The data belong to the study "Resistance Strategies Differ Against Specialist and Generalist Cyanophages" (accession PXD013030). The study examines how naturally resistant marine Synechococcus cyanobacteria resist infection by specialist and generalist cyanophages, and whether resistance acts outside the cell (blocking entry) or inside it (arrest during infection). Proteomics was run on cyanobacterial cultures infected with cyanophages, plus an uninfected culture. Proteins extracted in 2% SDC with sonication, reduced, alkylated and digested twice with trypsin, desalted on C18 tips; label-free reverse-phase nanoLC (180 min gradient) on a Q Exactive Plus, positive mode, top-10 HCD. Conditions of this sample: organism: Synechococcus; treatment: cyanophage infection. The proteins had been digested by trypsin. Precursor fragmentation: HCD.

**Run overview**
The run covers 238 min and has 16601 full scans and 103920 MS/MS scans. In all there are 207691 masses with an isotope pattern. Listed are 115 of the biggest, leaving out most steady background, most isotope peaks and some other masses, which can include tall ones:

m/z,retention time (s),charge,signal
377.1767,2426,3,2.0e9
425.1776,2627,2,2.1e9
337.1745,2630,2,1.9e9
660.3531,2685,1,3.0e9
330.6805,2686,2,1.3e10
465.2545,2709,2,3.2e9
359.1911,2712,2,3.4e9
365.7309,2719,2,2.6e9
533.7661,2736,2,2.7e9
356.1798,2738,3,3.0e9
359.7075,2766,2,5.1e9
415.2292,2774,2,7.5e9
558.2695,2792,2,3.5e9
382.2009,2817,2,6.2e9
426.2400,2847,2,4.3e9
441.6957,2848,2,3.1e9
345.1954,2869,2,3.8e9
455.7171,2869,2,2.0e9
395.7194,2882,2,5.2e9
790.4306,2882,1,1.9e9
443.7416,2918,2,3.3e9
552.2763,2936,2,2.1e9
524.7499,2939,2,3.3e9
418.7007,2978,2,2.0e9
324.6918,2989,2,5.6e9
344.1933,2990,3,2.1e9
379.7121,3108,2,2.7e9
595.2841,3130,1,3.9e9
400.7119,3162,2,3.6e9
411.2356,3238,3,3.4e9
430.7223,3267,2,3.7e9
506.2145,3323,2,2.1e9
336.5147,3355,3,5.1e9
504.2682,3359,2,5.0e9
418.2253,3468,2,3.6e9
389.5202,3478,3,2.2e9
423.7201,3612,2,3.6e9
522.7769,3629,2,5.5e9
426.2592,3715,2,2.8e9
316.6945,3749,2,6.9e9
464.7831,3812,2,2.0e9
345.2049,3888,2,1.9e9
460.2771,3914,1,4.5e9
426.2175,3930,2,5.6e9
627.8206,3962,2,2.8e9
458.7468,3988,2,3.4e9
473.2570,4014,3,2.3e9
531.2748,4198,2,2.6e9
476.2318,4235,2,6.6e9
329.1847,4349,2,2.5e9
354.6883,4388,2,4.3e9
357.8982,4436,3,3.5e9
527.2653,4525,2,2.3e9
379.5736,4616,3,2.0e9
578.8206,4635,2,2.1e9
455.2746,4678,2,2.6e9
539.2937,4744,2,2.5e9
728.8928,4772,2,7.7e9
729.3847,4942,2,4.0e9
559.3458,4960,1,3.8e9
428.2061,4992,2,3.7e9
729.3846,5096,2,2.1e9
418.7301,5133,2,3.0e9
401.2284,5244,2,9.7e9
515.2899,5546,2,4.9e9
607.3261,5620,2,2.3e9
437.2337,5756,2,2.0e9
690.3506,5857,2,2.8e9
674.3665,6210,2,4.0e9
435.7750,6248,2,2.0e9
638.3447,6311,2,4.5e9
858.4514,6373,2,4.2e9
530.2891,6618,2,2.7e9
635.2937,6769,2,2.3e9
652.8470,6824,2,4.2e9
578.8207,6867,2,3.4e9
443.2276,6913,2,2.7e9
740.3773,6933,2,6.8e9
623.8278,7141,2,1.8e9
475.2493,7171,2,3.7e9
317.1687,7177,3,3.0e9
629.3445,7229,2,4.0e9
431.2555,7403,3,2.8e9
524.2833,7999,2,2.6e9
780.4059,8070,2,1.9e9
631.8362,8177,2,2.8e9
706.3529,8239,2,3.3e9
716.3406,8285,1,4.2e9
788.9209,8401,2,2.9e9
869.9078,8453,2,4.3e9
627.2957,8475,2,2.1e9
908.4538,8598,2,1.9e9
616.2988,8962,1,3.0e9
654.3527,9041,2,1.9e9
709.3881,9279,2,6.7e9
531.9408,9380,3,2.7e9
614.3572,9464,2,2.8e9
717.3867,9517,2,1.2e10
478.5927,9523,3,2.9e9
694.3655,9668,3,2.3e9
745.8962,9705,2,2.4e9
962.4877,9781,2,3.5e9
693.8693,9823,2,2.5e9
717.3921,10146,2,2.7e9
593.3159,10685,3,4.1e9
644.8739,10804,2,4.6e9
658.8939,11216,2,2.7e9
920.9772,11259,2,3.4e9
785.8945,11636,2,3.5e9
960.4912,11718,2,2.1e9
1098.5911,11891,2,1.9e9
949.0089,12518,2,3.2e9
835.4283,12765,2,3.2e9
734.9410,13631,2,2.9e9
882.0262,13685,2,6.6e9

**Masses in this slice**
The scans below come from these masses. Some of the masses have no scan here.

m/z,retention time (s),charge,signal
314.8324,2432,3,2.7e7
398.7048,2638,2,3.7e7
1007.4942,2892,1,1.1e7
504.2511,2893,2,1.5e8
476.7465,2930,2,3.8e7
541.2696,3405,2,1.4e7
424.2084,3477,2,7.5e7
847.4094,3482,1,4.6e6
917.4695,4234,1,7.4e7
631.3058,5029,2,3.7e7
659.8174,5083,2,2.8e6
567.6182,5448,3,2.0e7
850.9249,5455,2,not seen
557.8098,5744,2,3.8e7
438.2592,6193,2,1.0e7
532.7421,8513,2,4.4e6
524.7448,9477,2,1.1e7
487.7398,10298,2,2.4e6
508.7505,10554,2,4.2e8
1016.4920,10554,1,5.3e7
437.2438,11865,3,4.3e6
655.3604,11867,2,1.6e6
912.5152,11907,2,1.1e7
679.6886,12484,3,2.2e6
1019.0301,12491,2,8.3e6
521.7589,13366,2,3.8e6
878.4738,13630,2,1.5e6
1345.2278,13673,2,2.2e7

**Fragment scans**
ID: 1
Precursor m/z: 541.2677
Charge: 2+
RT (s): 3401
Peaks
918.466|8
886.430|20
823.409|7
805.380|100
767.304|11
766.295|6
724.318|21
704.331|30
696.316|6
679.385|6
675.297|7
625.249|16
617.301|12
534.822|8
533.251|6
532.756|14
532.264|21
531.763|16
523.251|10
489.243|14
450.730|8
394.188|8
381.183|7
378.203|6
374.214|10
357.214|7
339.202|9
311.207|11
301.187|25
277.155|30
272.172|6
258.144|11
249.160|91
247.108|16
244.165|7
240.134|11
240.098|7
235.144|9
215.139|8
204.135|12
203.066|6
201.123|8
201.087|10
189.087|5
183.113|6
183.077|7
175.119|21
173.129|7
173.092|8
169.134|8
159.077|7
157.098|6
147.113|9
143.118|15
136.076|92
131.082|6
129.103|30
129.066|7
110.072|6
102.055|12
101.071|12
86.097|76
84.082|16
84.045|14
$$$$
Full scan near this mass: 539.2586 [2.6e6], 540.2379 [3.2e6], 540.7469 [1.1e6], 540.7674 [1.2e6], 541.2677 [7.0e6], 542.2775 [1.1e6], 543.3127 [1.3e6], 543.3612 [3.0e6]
Match: YLTSQDAQR, probability 0.99
Fragment annotation: 805.380 y7+; 136.076 imm(Y); 249.160 a2+; 86.097 imm(L/I); 277.155 b2+; 704.331 y6+; 175.119 y1+; 532.264 parent-H2O++; 489.243 y4+; 532.756 parent-NH3++; 84.045 imm(Q-NH3); 101.071 imm(Q); 617.301 y5+; 374.214 y3+; 394.188 y7-H2O++; 215.139 LT internal; 918.466 y8+; 450.730 y8-H2O++; 378.203 b3+; 189.087 TS internal

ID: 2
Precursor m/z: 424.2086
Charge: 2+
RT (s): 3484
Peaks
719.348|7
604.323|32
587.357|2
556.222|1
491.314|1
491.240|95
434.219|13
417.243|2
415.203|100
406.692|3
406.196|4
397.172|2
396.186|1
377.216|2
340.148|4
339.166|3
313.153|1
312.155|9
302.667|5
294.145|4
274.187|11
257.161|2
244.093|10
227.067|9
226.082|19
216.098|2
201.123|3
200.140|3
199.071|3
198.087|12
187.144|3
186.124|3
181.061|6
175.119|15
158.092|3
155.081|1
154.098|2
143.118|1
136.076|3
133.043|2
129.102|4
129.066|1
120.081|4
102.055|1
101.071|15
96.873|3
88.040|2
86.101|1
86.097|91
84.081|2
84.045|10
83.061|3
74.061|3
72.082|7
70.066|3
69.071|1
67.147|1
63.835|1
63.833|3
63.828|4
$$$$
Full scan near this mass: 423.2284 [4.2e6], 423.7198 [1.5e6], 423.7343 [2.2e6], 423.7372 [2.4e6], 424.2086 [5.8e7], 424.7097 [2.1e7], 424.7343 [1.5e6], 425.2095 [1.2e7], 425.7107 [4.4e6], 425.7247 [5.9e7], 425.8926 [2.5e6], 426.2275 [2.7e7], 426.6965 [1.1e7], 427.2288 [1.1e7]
Match: QDIGC(cam)VR, probability 0.99
Fragment annotation: 415.203 parent-H2O++; 491.240 y4+; 86.097 imm(L/I); 604.323 y5+; 226.082 b2-H2O+; 175.119 y1+; 101.071 a1+; 434.219 y3+; 274.187 y2+; 244.093 b2+; 84.045 imm(Q-NH3); 227.067 b2-NH3+; 719.348 y6+; 72.082 imm(V); 302.667 y5++; 340.148 b3-NH3+; 158.092 y1-NH3+; 339.166 b3-H2O+; 216.098 a2+; 257.161 y2-NH3+; 397.172 b4-NH3+; 133.043 imm(C(cam)); 88.040 imm(D); 556.222 b5-H2O+; 396.186 b4-H2O+

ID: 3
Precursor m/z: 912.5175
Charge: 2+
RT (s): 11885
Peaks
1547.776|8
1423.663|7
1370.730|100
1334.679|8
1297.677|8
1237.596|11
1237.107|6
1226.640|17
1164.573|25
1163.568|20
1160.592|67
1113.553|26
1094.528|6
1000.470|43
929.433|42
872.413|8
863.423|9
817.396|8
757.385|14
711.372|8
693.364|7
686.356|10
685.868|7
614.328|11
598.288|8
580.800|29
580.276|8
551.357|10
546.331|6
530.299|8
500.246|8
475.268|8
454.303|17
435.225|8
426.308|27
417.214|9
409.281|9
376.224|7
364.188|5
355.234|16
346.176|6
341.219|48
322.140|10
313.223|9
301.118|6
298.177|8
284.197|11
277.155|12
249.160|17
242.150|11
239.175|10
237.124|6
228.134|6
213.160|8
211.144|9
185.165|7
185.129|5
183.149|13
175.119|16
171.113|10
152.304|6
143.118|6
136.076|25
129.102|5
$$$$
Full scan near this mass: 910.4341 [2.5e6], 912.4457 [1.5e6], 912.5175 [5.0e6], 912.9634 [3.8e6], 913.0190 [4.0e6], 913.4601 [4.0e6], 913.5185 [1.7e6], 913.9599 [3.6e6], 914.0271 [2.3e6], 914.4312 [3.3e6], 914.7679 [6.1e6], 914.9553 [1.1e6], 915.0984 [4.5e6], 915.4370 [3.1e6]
Match: AVLGLPIPSITTADAAASR, probability 0.99
Fragment annotation: 1370.730 y14+; 1160.592 y12+; 341.219 b4+; 580.800 y12++; 426.308 a5+; 454.303 b5+; 175.119 y1+; 284.197 b3+; 171.113 b2+; 551.357 b6+; 863.423 y9+; 313.223 a4+; 298.177 IPS internal; 475.268 y5+; 685.868 y14++; 143.118 a2+

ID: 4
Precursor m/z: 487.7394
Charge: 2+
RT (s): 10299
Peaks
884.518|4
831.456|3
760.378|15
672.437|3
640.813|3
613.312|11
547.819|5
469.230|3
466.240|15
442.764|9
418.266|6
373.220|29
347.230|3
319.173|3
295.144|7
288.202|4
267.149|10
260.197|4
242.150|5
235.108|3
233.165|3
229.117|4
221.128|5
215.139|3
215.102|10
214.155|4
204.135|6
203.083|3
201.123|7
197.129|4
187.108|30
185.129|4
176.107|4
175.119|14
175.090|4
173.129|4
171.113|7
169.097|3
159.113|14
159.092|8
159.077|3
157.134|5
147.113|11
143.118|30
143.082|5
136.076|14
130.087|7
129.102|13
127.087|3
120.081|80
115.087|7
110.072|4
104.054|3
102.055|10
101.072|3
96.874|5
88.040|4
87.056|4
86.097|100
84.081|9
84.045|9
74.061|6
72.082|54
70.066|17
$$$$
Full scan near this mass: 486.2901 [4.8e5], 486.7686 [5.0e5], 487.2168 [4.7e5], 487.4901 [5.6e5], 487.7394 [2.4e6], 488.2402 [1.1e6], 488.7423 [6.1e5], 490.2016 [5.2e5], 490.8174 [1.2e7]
Match: DVFFFSGR, probability 0.98
Fragment annotation: 120.081 imm(F); 72.082 imm(V); 187.108 a2+; 466.240 y4+; 760.378 y6+; 175.119 y1+; 613.312 y5+; 215.102 b2+; 88.040 a1+; 319.173 y3+

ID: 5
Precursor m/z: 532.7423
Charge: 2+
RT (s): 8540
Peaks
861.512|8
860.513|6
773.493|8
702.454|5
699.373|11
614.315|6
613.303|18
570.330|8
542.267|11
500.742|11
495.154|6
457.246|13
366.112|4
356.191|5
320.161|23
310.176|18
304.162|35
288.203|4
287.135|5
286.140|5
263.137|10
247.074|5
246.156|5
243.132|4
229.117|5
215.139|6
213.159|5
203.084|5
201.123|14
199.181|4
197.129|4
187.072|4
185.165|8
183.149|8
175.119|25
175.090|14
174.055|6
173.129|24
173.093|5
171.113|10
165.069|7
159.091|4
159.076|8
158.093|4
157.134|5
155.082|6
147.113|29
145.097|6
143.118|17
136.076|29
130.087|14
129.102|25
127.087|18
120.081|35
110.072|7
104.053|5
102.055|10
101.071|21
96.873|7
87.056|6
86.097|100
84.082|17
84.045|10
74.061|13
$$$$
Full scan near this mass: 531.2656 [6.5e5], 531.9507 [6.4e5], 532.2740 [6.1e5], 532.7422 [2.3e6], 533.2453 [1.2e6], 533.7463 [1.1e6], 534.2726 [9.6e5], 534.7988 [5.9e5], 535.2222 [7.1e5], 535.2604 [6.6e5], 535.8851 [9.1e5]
Match: M(ox)W(diox)EIFYK, probability 0.90
Fragment annotation: 86.097 imm(L/I); 120.081 imm(F); 147.113 y1+; 136.076 imm(Y); 129.102 y1-H2O+; 310.176 y2+; 84.082 imm(K-NH3); 130.087 y1-NH3+; 457.246 y3+; 699.373 y5+; 500.742 parent-CH4SO++; 84.045 imm(E-H2O); 102.055 imm(E); 570.330 y4+; 495.154 b3+; 104.053 imm(M); 159.091 imm(W); 366.112 b2+

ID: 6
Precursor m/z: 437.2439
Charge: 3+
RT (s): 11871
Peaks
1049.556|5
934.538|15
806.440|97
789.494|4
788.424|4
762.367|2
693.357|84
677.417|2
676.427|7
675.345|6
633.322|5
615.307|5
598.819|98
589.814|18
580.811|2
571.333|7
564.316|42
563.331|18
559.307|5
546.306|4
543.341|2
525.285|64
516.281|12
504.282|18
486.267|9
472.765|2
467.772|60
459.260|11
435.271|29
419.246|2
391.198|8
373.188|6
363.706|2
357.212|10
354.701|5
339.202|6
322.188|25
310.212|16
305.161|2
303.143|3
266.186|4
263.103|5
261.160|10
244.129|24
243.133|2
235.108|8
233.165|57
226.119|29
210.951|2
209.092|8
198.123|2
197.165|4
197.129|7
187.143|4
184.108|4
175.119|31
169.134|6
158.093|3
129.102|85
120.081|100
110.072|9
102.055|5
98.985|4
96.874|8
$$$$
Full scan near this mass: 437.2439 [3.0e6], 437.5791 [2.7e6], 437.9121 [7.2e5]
Match: LFDKLEELFR, probability 0.99
Fragment annotation: 120.081 imm(F); 598.819 y9++; 806.440 y6+; 693.357 y5+; 525.285 y8++; 467.772 y7++; 233.165 a2+; 564.316 y4+; 175.119 y1+; 435.271 y3+; 322.188 y2+; 244.129 b4-NH3++; 504.282 b4+; 589.814 y9-H2O++; 934.538 y7+; 516.281 y8-H2O++; 459.260 y7-NH3++; 357.212 DKL internal; 261.160 b2+; 486.267 b4-H2O+; 235.108 FD-CO internal; 391.198 FDK internal; 675.345 y5-H2O+; 263.103 FD internal; 1049.556 y8+; 102.055 imm(E); 546.306 y4-H2O+; 788.424 y6-H2O+; 158.093 y1-NH3+; 243.133 LE internal; 305.161 y2-NH3+

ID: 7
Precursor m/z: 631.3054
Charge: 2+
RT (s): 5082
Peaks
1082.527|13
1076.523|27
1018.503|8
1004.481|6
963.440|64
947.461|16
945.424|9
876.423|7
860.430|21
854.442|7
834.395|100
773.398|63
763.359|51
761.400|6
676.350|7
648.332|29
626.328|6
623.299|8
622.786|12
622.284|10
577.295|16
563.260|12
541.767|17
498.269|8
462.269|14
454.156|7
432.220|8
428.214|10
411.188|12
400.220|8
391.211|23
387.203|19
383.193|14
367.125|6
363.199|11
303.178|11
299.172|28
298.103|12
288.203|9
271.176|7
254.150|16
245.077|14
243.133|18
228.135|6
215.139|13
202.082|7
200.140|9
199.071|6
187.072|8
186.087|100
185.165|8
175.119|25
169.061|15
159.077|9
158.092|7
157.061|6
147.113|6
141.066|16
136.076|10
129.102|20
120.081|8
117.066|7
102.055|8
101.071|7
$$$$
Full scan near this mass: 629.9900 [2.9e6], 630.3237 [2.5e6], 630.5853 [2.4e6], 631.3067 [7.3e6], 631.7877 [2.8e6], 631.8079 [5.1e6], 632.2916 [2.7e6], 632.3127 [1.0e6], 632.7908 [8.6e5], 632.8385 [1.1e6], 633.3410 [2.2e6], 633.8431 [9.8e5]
Match: ANLEADADVTSR, probability 0.99
Fragment annotation: 186.087 b2+; 834.395 y8+; 963.440 y9+; 763.359 y7+; 648.332 y6+; 299.172 b3+; 1076.523 y10+; 175.119 y1+; 243.133 LE internal; 577.295 y5+; 169.061 b2-NH3+; 462.269 y4+; 215.139 LE-CO internal; 622.786 parent-NH3++; 411.188 b4-NH3+; 363.199 y3+; 428.214 b4+; 200.140 NL-CO internal; 945.424 y9-H2O+; 159.077 AD-CO internal; 187.072 AD internal; 400.220 a4+; 102.055 imm(E); 158.092 a2+; 271.176 a3+; 228.135 NL internal

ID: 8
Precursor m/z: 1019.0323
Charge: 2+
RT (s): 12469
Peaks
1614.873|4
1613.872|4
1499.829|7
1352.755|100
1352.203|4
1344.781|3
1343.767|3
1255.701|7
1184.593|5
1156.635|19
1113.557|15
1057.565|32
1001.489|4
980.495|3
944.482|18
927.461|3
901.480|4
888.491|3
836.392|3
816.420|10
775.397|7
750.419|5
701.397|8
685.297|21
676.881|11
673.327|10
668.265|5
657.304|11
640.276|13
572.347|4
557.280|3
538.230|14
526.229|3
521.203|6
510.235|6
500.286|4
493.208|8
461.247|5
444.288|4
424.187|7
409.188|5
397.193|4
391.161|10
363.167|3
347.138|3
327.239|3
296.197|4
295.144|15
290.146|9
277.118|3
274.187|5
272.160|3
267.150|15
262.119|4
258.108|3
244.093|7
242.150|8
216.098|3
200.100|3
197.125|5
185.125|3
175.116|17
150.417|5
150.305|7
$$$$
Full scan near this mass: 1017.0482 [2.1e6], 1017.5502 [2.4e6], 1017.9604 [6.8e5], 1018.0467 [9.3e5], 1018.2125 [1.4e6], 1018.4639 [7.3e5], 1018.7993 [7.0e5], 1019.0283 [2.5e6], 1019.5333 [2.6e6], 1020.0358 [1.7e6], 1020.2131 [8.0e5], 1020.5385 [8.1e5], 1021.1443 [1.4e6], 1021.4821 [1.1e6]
Match: FFENFPVVLQDEQGIVR, probability 0.99
Fragment annotation: 1352.755 y12+; 1057.565 y9+; 685.297 b5+; 1156.635 y10+; 944.482 y8+; 175.116 y1+; 267.150 a2+; 295.144 b2+; 538.230 b4+; 676.881 y12++; 657.304 a5+; 391.161 FEN internal; 816.420 y7+; 242.150 LQ internal; 701.397 y6+; 1255.701 y11+; 424.187 b3+; 244.093 EN internal; 1499.829 y13+; 510.235 a4+; 521.203 b4-NH3+; 668.265 b5-NH3+; 274.187 y2+; 750.419 y13++; 296.197 PVV internal; 444.288 y4+; 1614.873 y14+ iso1; 572.347 y5+; 262.119 NF internal; 1613.872 y14+; 927.461 y8-NH3+; 216.098 EN-CO internal; 980.495 b8+; 277.118 FE internal; 258.108 EQ internal

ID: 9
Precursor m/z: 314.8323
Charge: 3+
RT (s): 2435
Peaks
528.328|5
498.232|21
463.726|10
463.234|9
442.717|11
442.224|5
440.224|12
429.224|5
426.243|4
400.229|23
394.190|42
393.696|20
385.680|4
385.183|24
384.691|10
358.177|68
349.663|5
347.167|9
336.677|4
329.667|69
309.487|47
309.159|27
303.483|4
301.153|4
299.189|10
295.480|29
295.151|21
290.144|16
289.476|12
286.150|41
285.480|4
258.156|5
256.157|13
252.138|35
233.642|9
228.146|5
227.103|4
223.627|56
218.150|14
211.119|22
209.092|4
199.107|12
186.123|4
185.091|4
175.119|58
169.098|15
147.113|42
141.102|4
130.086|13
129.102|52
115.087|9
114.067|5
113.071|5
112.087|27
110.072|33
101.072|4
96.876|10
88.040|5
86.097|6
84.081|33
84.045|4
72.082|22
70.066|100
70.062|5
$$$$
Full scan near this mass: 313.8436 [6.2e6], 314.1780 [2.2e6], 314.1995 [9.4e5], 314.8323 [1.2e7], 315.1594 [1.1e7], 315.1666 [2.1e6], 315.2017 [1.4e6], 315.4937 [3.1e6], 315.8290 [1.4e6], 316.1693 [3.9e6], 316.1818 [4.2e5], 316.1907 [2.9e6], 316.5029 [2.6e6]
Match: ARPDRGDR, probability 0.90
Fragment annotation: 70.066 imm(P); 358.177 y6++; 175.119 y1+; 252.138 y4++; 112.087 imm(R-NH3); 309.159 parent-NH3+++; 211.119 b2-NH3+; 290.144 y2+; 440.224 b4+; 384.691 b7++; 347.167 y3+; 349.663 y6-NH3++; 228.146 b2+; 88.040 imm(D)

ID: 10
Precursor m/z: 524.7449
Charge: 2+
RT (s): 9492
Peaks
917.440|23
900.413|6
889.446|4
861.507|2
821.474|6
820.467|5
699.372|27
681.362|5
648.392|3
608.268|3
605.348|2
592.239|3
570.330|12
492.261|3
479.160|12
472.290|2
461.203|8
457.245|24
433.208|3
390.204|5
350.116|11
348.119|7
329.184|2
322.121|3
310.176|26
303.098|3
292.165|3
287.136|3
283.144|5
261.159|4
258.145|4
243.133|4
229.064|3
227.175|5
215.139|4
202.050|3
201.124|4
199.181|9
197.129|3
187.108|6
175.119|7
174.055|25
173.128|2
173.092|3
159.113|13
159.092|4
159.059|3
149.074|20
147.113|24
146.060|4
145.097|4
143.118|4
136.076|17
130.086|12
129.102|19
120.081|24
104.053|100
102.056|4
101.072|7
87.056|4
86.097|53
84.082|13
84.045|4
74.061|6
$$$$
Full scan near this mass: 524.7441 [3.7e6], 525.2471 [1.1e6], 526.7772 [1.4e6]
Compared with scan 5, this peptide measures about 15.99 Da lighter. Shared peaks include that scan's y1+, y2+, y3+, y4+ and y5+. Moved by the same mass: that scan's b2+ to 350.116, b3+ to 479.160.
Match: MW(diox)EIFYK, probability 0.90
Fragment annotation: 104.053 imm(M); 86.097 imm(L/I); 699.372 y5+; 310.176 y2+; 147.113 y1+; 457.245 y3+; 120.081 imm(F); 917.440 y6+; 129.102 y1-H2O+; 136.076 imm(Y); 84.082 imm(K-NH3); 130.086 y1-NH3+; 479.160 b3+; 570.330 y4+; 350.116 b2+; 461.203 W(diox)EI internal; 348.119 W(diox)E internal; 900.413 y6-NH3+; 390.204 EIF internal; 681.362 y5-H2O+; 243.133 EI internal; 84.045 imm(E-H2O); 159.092 imm(W); 261.159 IF internal; 215.139 EI-CO internal; 102.056 imm(E); 292.165 y2-H2O+; 322.121 a2+; 608.268 W(diox)EIF internal; 592.239 b4+

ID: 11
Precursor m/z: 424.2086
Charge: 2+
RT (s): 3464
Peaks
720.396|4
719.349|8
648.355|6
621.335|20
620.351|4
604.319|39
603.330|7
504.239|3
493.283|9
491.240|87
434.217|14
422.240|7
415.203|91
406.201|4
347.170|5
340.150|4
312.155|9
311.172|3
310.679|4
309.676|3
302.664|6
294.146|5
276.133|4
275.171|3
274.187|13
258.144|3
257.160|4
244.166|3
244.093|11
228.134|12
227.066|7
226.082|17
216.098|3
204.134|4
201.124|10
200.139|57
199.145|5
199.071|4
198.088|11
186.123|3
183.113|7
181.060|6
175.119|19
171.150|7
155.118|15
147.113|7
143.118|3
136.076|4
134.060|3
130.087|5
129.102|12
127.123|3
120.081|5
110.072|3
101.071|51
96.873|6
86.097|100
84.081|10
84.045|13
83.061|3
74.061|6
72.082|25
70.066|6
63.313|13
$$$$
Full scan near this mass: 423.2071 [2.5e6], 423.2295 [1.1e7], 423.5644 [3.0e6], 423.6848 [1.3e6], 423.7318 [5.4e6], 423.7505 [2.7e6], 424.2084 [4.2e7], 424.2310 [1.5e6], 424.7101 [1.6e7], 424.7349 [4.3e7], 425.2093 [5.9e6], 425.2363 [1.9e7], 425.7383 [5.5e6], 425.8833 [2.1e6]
Same precursor as scan 2 and at about the same time. Recurring here: that scan's b2+, y1+, y2+, y3+, y4+, y5+, y5++ and y6+.
Match: QDIGC(cam)VR, probability 0.99
Fragment annotation: 86.097 imm(L/I); 415.203 parent-H2O++; 491.240 y4+; 101.071 a1+; 604.319 y5+; 72.082 imm(V); 175.119 y1+; 226.082 b2-H2O+; 434.217 y3+; 274.187 y2+; 84.045 imm(Q-NH3); 244.093 b2+; 719.349 y6+; 227.066 b2-NH3+; 302.664 y5++; 257.160 y2-NH3+; 340.150 b3-NH3+; 216.098 a2+

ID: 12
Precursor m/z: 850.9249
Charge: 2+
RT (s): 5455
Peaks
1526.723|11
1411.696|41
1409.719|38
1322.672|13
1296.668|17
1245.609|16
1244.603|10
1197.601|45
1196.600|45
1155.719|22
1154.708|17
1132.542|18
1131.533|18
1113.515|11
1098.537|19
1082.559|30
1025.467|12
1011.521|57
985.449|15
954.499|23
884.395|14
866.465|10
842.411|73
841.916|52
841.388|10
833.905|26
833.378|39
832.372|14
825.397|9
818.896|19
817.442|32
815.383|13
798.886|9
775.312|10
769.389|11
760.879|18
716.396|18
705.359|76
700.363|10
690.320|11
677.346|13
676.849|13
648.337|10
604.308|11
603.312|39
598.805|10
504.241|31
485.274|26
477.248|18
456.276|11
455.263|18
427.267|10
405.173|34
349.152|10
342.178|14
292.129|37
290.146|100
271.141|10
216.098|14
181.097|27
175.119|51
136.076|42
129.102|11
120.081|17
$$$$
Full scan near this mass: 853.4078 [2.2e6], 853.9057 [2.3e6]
Match: YQGGVNAGHTIVVDDR, probability 0.99
Fragment annotation: 290.146 y2+; 705.359 y14++; 842.411 parent-NH3++; 1011.521 y9+; 841.916 parent-H2O++; 175.119 y1+; 1197.601 b12+; 1196.600 y11+; 136.076 imm(Y); 1411.696 b14+; 603.312 y5+; 1409.719 y14+; 292.129 b2+; 405.173 y3+; 817.442 y7+; 504.241 y4+; 1082.559 y10+; 954.499 y8+; 1098.537 b11+; 716.396 y6+; 760.879 y15-NH3++; 1296.668 b13+; 985.449 b10+; 884.395 b9+; 342.178 QGGV internal; 677.346 y13++ iso1; 676.849 y13++; 1526.723 b15+; 769.389 y15++; 690.320 b7+; 349.152 b3+; 648.337 y12++; 598.805 y11++; 271.141 GVN internal

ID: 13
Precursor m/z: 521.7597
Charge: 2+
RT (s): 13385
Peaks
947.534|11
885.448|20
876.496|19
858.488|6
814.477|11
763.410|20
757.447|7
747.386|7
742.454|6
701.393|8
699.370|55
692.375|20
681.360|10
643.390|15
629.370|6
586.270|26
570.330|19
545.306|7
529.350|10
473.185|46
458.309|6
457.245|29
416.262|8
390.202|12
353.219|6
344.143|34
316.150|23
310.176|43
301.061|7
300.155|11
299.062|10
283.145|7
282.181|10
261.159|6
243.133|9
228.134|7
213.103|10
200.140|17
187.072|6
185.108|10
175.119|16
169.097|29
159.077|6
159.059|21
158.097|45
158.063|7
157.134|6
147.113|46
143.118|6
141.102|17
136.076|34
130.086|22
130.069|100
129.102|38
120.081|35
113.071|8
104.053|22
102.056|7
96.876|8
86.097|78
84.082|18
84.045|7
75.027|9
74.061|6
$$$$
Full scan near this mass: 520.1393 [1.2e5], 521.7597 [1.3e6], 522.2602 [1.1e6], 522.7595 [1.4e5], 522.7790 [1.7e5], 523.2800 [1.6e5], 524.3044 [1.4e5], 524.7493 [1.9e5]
Against scan 10, this peptide measures about 5.97 Da lighter. Shared peaks include scan 10's y1+, y2+, y3+, y4+ and y5+. Moved by the same mass: that scan's b2+ to 344.143, b3+ to 473.185, b4+ to 586.270.
Match: (+26)-MWEIFYK, probability 0.85 or other, probability 0.15
Fragment annotation: 130.069 a1+; 86.097 imm(L/I); 699.370 y5+; 147.113 y1+; 473.185 b3+; 310.176 y2+; 129.102 y1-H2O+; 120.081 imm(F); 344.143 b2+; 136.076 imm(Y); 457.245 y3+; 586.270 b4+; 316.150 a2+; 130.086 y1-NH3+; 104.053 imm(M); 885.448 y6+; 570.330 y4+; 84.082 imm(K-NH3); 390.202 EIF internal; 681.360 y5-H2O+; 243.133 EI internal; 84.045 imm(E-H2O); 102.056 imm(E); 158.063 b1+; 261.159 IF internal

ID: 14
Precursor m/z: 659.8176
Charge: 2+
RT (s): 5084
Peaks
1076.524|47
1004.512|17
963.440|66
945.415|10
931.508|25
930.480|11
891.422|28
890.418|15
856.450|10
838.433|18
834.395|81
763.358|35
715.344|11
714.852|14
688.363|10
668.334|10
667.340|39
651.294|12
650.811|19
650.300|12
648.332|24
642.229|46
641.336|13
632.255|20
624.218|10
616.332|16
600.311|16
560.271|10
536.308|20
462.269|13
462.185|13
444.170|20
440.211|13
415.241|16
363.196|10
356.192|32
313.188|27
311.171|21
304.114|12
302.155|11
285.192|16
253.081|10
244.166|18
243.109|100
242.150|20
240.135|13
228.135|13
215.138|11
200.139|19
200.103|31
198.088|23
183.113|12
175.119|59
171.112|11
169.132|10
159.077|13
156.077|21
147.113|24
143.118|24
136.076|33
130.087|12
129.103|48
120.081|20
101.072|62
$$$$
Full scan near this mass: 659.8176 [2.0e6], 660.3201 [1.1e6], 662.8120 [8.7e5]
Against scan 7, this peptide measures about 57.02 Da heavier. Shared peaks include scan 7's y1+, y3+, y4+, y6+, y7+, y8+, y9+ and y10+. Shifted by that mass: scan 7's b2+ to 243.109, b3+ to 356.192.
Match: (cam)-ANLEADADVTSR, probability 0.70 or other, probability 0.30
Fragment annotation: 243.109 b2+; 834.395 y8+; 963.440 y9+; 101.072 a1+; 175.119 y1+; 1076.524 y10+; 763.358 y7+; 356.192 b3+; 648.332 y6+; 650.811 parent-H2O++; 462.269 y4+; 363.196 y3+; 560.271 y5-NH3+

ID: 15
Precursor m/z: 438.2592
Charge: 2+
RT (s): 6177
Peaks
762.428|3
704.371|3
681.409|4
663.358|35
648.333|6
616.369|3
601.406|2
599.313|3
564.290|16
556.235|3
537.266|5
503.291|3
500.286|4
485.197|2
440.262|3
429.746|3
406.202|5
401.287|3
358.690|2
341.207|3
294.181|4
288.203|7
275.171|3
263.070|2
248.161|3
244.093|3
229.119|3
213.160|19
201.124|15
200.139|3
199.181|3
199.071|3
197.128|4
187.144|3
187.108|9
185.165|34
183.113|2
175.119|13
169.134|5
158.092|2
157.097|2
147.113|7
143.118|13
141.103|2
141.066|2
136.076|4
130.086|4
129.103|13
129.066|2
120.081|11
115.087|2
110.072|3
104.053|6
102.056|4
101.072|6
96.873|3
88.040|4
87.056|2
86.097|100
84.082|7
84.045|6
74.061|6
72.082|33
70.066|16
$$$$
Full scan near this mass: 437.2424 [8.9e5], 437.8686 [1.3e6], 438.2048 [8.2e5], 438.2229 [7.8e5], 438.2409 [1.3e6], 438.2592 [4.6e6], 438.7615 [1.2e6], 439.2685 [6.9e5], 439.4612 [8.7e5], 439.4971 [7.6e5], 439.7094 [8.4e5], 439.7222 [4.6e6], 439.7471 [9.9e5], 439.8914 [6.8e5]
Match: IVVGANFR, probability 0.95
Fragment annotation: 86.097 imm(L/I); 663.358 y6+; 185.165 a2+; 72.082 imm(V); 213.160 b2+; 564.290 y5+; 175.119 y1+; 129.103 VG-CO internal; 120.081 imm(F); 101.072 GA-CO internal; 762.428 y7+; 429.746 parent-NH3++; 87.056 imm(N); 158.092 y1-NH3+; 129.066 GA internal; 157.097 VG internal

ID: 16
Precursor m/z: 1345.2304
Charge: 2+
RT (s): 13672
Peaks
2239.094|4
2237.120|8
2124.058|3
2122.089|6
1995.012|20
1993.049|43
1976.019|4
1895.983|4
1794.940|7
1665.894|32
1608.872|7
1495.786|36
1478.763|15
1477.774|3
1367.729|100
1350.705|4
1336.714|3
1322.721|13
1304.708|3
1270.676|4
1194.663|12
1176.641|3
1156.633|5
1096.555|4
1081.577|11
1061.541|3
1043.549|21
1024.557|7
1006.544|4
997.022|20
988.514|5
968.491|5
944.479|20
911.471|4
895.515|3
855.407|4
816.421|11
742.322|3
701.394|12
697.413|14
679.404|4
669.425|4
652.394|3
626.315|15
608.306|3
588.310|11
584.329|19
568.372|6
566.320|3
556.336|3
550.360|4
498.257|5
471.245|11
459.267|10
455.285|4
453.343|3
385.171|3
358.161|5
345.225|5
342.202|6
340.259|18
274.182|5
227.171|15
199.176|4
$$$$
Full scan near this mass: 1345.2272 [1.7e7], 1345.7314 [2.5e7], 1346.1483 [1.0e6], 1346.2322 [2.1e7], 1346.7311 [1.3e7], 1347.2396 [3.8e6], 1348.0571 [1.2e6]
Match: LLLLDEPTEGIQPNIVQDIENAVR, probability 0.99
Fragment annotation: 1367.729 y12+; 1993.049 y18+; 1495.786 y13+; 1665.894 y15+; 1043.549 y9+; 944.479 y8+; 997.022 y18++; 340.259 b3+; 1478.763 y13-NH3+; 626.315 PTEGIQ internal; 697.413 b6+; 1322.721 b12+; 1194.663 b11+; 701.394 y6+; 1081.577 b10+; 588.310 y5+; 471.245 LLDE internal; 816.421 y7+; 459.267 y4+; 2237.120 y20+; 1024.557 b9+; 1608.872 y14+; 1794.940 y16+; 568.372 b5+; 342.202 LLD internal; 2122.089 y19+; 358.161 LDE internal; 988.514 y18-NH3++; 345.225 y3+; 498.257 PTEGI internal; 1156.633 y10+; 455.285 LLLD internal; 679.404 b6-H2O+; 1006.544 b9-H2O+; 1895.983 y17+; 1350.705 y12-NH3+; 1270.676 y11+; 550.360 b5-H2O+; 1976.019 y18-NH3+; 1336.714 parent-NH3++; 1477.774 y13-H2O+; 895.515 b8+; 453.343 b4+; 385.171 PTEG internal; 1304.708 b12-H2O+; 1061.541 y19++

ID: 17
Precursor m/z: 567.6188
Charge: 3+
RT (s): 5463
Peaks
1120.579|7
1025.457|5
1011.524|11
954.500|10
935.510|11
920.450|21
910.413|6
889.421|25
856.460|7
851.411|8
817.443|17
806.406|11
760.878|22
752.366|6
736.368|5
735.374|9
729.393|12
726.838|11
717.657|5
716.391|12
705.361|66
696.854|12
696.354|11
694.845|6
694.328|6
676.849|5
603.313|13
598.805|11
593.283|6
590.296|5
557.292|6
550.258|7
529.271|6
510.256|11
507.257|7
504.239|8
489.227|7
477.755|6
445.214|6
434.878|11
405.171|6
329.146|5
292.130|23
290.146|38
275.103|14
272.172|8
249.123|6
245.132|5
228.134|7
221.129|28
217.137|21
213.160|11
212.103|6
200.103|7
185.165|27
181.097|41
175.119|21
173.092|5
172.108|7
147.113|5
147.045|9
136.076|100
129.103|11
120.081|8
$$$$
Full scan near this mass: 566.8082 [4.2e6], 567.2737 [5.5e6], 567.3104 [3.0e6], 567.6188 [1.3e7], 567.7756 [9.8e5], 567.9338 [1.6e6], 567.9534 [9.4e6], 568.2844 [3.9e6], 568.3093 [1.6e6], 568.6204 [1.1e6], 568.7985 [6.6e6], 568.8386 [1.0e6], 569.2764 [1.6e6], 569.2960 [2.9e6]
The same neutral mass as scan 12, at another charge and at about the same time. The peaks in common include scan 12's y5+, y6+, y7+, y8+, y9+, y11++, y13++ and y14++.
Match: YQGGVNAGHTIVVDDR, probability 0.99
Fragment annotation: 136.076 imm(Y); 705.361 y14++; 290.146 y2+; 185.165 IV-CO internal; 292.130 b2+; 760.878 y15-NH3++; 175.119 y1+; 817.443 y7+; 275.103 b2-NH3+; 603.313 y5+; 696.854 y14-NH3++; 716.391 y6+; 598.805 y11++; 1011.524 y9+; 213.160 IV internal; 696.354 y14-H2O++; 954.500 y8+; 504.239 y4+; 405.171 y3+; 477.755 y8++; 590.296 b12-H2O++; 676.849 y13++

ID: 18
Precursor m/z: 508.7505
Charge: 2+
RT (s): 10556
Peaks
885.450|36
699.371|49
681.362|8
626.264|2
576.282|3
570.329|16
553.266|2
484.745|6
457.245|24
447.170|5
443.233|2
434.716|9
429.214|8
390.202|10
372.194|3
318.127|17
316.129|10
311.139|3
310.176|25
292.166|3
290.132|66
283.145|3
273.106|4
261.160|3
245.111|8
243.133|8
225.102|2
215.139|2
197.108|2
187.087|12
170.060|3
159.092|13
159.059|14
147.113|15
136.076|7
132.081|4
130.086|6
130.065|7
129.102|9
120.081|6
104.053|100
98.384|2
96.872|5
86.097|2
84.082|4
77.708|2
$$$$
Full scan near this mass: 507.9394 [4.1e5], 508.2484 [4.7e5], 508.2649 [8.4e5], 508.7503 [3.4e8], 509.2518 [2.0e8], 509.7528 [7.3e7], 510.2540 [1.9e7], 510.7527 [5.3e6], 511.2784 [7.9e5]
Against scan 13, this peptide measures about 26.02 Da lighter. Recurring here: that scan's y1+, y2+, y3+, y4+, y5+ and y6+. Moved by the same mass: scan 13's b2+ to 318.127, b3+ to 447.170.
Match: MWEIFYK, probability 0.99
Fragment annotation: 104.053 imm(M); 290.132 a2+; 699.371 y5+; 885.450 y6+; 310.176 y2+; 457.245 y3+; 318.127 b2+; 570.329 y4+; 147.113 y1+; 159.092 imm(W); 316.129 WE internal; 390.202 EIF internal; 434.716 y6-NH3++; 129.102 y1-H2O+; 243.133 EI internal; 681.362 y5-H2O+; 429.214 WEI internal; 136.076 imm(Y); 120.081 imm(F); 130.086 y1-NH3+; 447.170 b3+; 84.082 imm(K-NH3); 372.194 EIF-H2O internal; 261.160 IF internal; 283.145 FY-CO internal; 576.282 WEIF internal; 311.139 FY internal; 292.166 y2-H2O+; 215.139 EI-CO internal; 443.233 y6++; 553.266 EIFY internal; 86.097 imm(L/I)

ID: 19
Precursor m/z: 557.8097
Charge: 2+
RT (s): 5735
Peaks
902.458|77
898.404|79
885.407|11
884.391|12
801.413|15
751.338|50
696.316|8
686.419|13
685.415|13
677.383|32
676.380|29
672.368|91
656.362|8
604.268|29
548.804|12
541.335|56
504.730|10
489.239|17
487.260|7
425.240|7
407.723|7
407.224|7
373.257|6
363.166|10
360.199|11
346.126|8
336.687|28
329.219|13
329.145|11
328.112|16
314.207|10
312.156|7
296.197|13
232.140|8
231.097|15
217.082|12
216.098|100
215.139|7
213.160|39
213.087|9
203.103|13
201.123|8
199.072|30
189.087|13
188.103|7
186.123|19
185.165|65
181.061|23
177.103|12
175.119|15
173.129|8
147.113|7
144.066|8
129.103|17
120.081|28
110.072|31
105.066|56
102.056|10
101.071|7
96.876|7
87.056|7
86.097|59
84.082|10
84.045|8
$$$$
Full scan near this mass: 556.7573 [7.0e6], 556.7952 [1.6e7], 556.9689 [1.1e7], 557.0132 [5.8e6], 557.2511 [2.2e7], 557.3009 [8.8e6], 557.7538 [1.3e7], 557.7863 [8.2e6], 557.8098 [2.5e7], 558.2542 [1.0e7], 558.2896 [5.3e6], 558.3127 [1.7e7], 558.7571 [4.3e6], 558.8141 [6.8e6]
Match: VLTEPSDVVR, probability 0.99
Fragment annotation: 672.368 y6+; 902.458 y8+; 185.165 a2+; 86.097 imm(L/I); 213.160 b2+; 336.687 y6++; 801.413 y7+; 175.119 y1+; 296.197 b3-H2O+; 548.804 parent-H2O++; 102.056 imm(E); 314.207 b3+; 84.045 imm(E-H2O); 425.240 b4-H2O+; 373.257 y3+

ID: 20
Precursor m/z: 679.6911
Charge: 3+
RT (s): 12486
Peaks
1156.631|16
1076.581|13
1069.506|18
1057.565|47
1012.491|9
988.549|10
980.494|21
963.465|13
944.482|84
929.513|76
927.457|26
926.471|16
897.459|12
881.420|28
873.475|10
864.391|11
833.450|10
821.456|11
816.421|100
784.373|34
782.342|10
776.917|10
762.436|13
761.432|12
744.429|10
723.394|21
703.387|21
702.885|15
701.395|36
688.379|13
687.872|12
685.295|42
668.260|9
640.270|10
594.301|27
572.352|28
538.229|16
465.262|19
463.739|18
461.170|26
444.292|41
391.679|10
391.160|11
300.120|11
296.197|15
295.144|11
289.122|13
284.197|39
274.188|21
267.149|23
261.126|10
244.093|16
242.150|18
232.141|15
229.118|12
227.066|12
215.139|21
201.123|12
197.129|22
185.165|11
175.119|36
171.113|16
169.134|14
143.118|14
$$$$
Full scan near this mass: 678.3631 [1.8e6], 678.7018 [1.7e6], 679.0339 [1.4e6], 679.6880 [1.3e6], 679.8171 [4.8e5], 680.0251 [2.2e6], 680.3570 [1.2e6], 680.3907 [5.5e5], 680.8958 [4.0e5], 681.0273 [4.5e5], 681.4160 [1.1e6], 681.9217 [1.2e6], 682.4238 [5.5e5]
Same neutral mass as scan 8, in a different charge state and at about the same time. The peaks in common include that scan's y2+, y4+, y5+, y6+, y7+, y8+, y9+ and y10+.
Match: FFENFPVVLQDEQGIVR, probability 0.99
Fragment annotation: 816.421 y7+; 944.482 y8+; 1057.565 y9+; 685.295 b5+; 444.292 y4+; 701.395 y6+; 175.119 y1+; 572.352 y5+; 881.420 b7+; 927.457 y8-NH3+; 267.149 a2+; 197.129 PV internal; 274.188 y2+; 980.494 b8+; 242.150 LQ internal; 463.739 y8-H2O++; 926.471 y8-H2O+; 171.113 GI internal; 1156.631 y10+; 244.093 EN internal; 538.229 b4+; 296.197 PVV internal; 169.134 PV-CO internal; 143.118 GI-CO internal; 963.465 b8-NH3+; 295.144 b2+; 864.391 b7-NH3+; 391.160 FEN internal

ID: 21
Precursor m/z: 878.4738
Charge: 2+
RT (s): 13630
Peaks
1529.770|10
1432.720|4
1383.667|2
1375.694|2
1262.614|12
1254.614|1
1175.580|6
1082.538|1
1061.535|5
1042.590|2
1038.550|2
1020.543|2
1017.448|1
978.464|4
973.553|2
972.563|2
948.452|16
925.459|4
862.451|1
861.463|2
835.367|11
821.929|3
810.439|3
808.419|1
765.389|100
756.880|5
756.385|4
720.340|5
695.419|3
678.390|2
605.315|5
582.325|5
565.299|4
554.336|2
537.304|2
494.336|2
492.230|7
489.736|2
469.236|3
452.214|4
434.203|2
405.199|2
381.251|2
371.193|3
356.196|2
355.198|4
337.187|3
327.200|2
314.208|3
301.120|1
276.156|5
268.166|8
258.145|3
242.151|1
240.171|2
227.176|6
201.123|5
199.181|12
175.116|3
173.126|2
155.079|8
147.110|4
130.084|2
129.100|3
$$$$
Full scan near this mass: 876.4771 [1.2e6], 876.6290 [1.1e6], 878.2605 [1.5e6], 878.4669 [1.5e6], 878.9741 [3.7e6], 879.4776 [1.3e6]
Match: LLPGLSNLIDDISEEK, probability 0.99
Fragment annotation: 765.389 y14++; 948.452 y8+; 1262.614 y11+; 199.181 a2+; 835.367 y7+; 1529.770 y14+; 268.166 LPG internal; 492.230 y4+; 1175.580 y10+; 227.176 b2+; 605.315 y5+; 276.156 y2+; 1061.535 y9+; 582.325 PGLSNL internal; 720.340 y6+; 756.880 y14-NH3++; 201.123 LS internal; 756.385 y14-H2O++; 355.198 PGLS internal; 1432.720 y13+; 147.110 y1+; 258.145 y2-H2O+; 821.929 y15++; 381.251 b4+; 1375.694 y12+; 494.336 b5+; 405.199 y3+; 130.084 y1-NH3+; 678.390 b7-NH3+

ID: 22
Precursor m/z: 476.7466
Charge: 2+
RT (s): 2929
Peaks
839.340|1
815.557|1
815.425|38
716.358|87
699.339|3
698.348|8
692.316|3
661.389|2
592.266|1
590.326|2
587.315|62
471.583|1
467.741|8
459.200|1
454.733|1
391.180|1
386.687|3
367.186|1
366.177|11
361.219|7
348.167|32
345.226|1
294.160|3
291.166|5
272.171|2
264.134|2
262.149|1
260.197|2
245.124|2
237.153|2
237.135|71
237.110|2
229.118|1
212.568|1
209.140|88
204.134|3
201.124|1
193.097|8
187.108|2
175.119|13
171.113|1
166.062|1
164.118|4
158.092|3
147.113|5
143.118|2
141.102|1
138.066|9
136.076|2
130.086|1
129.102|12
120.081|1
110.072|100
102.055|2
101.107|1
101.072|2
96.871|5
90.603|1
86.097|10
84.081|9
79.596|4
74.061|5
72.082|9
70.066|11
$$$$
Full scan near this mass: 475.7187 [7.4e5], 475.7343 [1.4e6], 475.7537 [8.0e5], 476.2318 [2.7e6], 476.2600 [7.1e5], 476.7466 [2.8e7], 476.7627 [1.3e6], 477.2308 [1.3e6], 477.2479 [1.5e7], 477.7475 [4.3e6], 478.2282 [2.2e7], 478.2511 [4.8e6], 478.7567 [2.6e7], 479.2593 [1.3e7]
Match: HVEPEVSR, probability 0.99
Fragment annotation: 110.072 imm(H); 209.140 a2+; 716.358 y6+; 237.135 b2+; 587.315 y5+; 815.425 y7+; 348.167 b3-H2O+; 175.119 y1+; 70.066 imm(P); 366.177 b3+; 72.082 imm(V); 467.741 parent-H2O++; 698.348 y6-H2O+; 361.219 y3+; 294.160 y5++; 158.092 y1-NH3+; 102.055 imm(E); 245.124 y2-NH3+; 187.108 VS internal; 262.149 y2+; 201.124 VE-CO internal; 229.118 VE internal; 592.266 b5+

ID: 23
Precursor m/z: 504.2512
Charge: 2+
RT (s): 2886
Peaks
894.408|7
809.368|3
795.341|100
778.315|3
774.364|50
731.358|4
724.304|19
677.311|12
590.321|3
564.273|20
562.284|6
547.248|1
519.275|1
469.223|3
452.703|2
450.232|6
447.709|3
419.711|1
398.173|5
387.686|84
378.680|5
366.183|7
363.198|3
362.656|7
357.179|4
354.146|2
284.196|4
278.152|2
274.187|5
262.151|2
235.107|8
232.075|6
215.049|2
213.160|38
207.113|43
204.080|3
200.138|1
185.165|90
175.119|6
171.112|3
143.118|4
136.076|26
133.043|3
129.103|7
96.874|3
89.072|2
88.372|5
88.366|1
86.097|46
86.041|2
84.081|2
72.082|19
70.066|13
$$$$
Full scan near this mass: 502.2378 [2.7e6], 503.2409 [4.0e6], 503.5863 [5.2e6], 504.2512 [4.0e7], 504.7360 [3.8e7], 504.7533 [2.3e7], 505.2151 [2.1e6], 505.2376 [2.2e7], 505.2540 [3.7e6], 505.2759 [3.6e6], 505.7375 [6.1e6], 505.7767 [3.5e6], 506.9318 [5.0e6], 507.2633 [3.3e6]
Match: LVAC(cam)NSTSR, probability 0.99
Fragment annotation: 795.341 y7+; 185.165 a2+; 86.097 imm(L/I); 213.160 b2+; 564.273 y5+; 724.304 y6+; 72.082 imm(V); 894.408 y8+; 362.656 y6++; 232.075 AC(cam) internal; 175.119 y1+; 450.232 y4+; 398.173 y7++; 284.196 b3+; 143.118 VA-CO internal; 171.112 VA internal; 133.043 imm(C(cam)); 363.198 y3+; 778.315 y7-NH3+; 204.080 AC(cam)-CO internal; 447.709 y8++; 354.146 y6-NH3++; 262.151 y2+; 547.248 y5-NH3+

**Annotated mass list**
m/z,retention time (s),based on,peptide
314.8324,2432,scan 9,ARPDRGDR
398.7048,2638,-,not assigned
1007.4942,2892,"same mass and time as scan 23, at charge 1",LVAC(cam)NSTSR
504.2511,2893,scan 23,LVAC(cam)NSTSR
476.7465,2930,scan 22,HVEPEVSR
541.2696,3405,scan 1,YLTSQDAQR
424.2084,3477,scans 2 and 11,QDIGC(cam)VR
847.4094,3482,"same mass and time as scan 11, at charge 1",QDIGC(cam)VR
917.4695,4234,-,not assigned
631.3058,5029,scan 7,ANLEADADVTSR
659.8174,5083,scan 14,(cam)-ANLEADADVTSR (uncertain)
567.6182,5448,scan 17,YQGGVNAGHTIVVDDR
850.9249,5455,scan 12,YQGGVNAGHTIVVDDR
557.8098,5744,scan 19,VLTEPSDVVR
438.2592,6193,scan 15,IVVGANFR
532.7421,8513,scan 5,M(ox)W(diox)EIFYK
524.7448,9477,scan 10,MW(diox)EIFYK
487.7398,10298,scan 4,DVFFFSGR
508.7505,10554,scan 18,MWEIFYK
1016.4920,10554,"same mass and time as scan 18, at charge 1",MWEIFYK
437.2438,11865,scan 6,LFDKLEELFR
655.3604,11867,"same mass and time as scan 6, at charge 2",LFDKLEELFR
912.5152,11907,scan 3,AVLGLPIPSITTADAAASR
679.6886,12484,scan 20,FFENFPVVLQDEQGIVR
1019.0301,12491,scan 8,FFENFPVVLQDEQGIVR
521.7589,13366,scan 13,(+26)-MWEIFYK
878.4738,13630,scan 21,LLPGLSNLIDDISEEK
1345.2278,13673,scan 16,LLLLDEPTEGIQPNIVQDIENAVR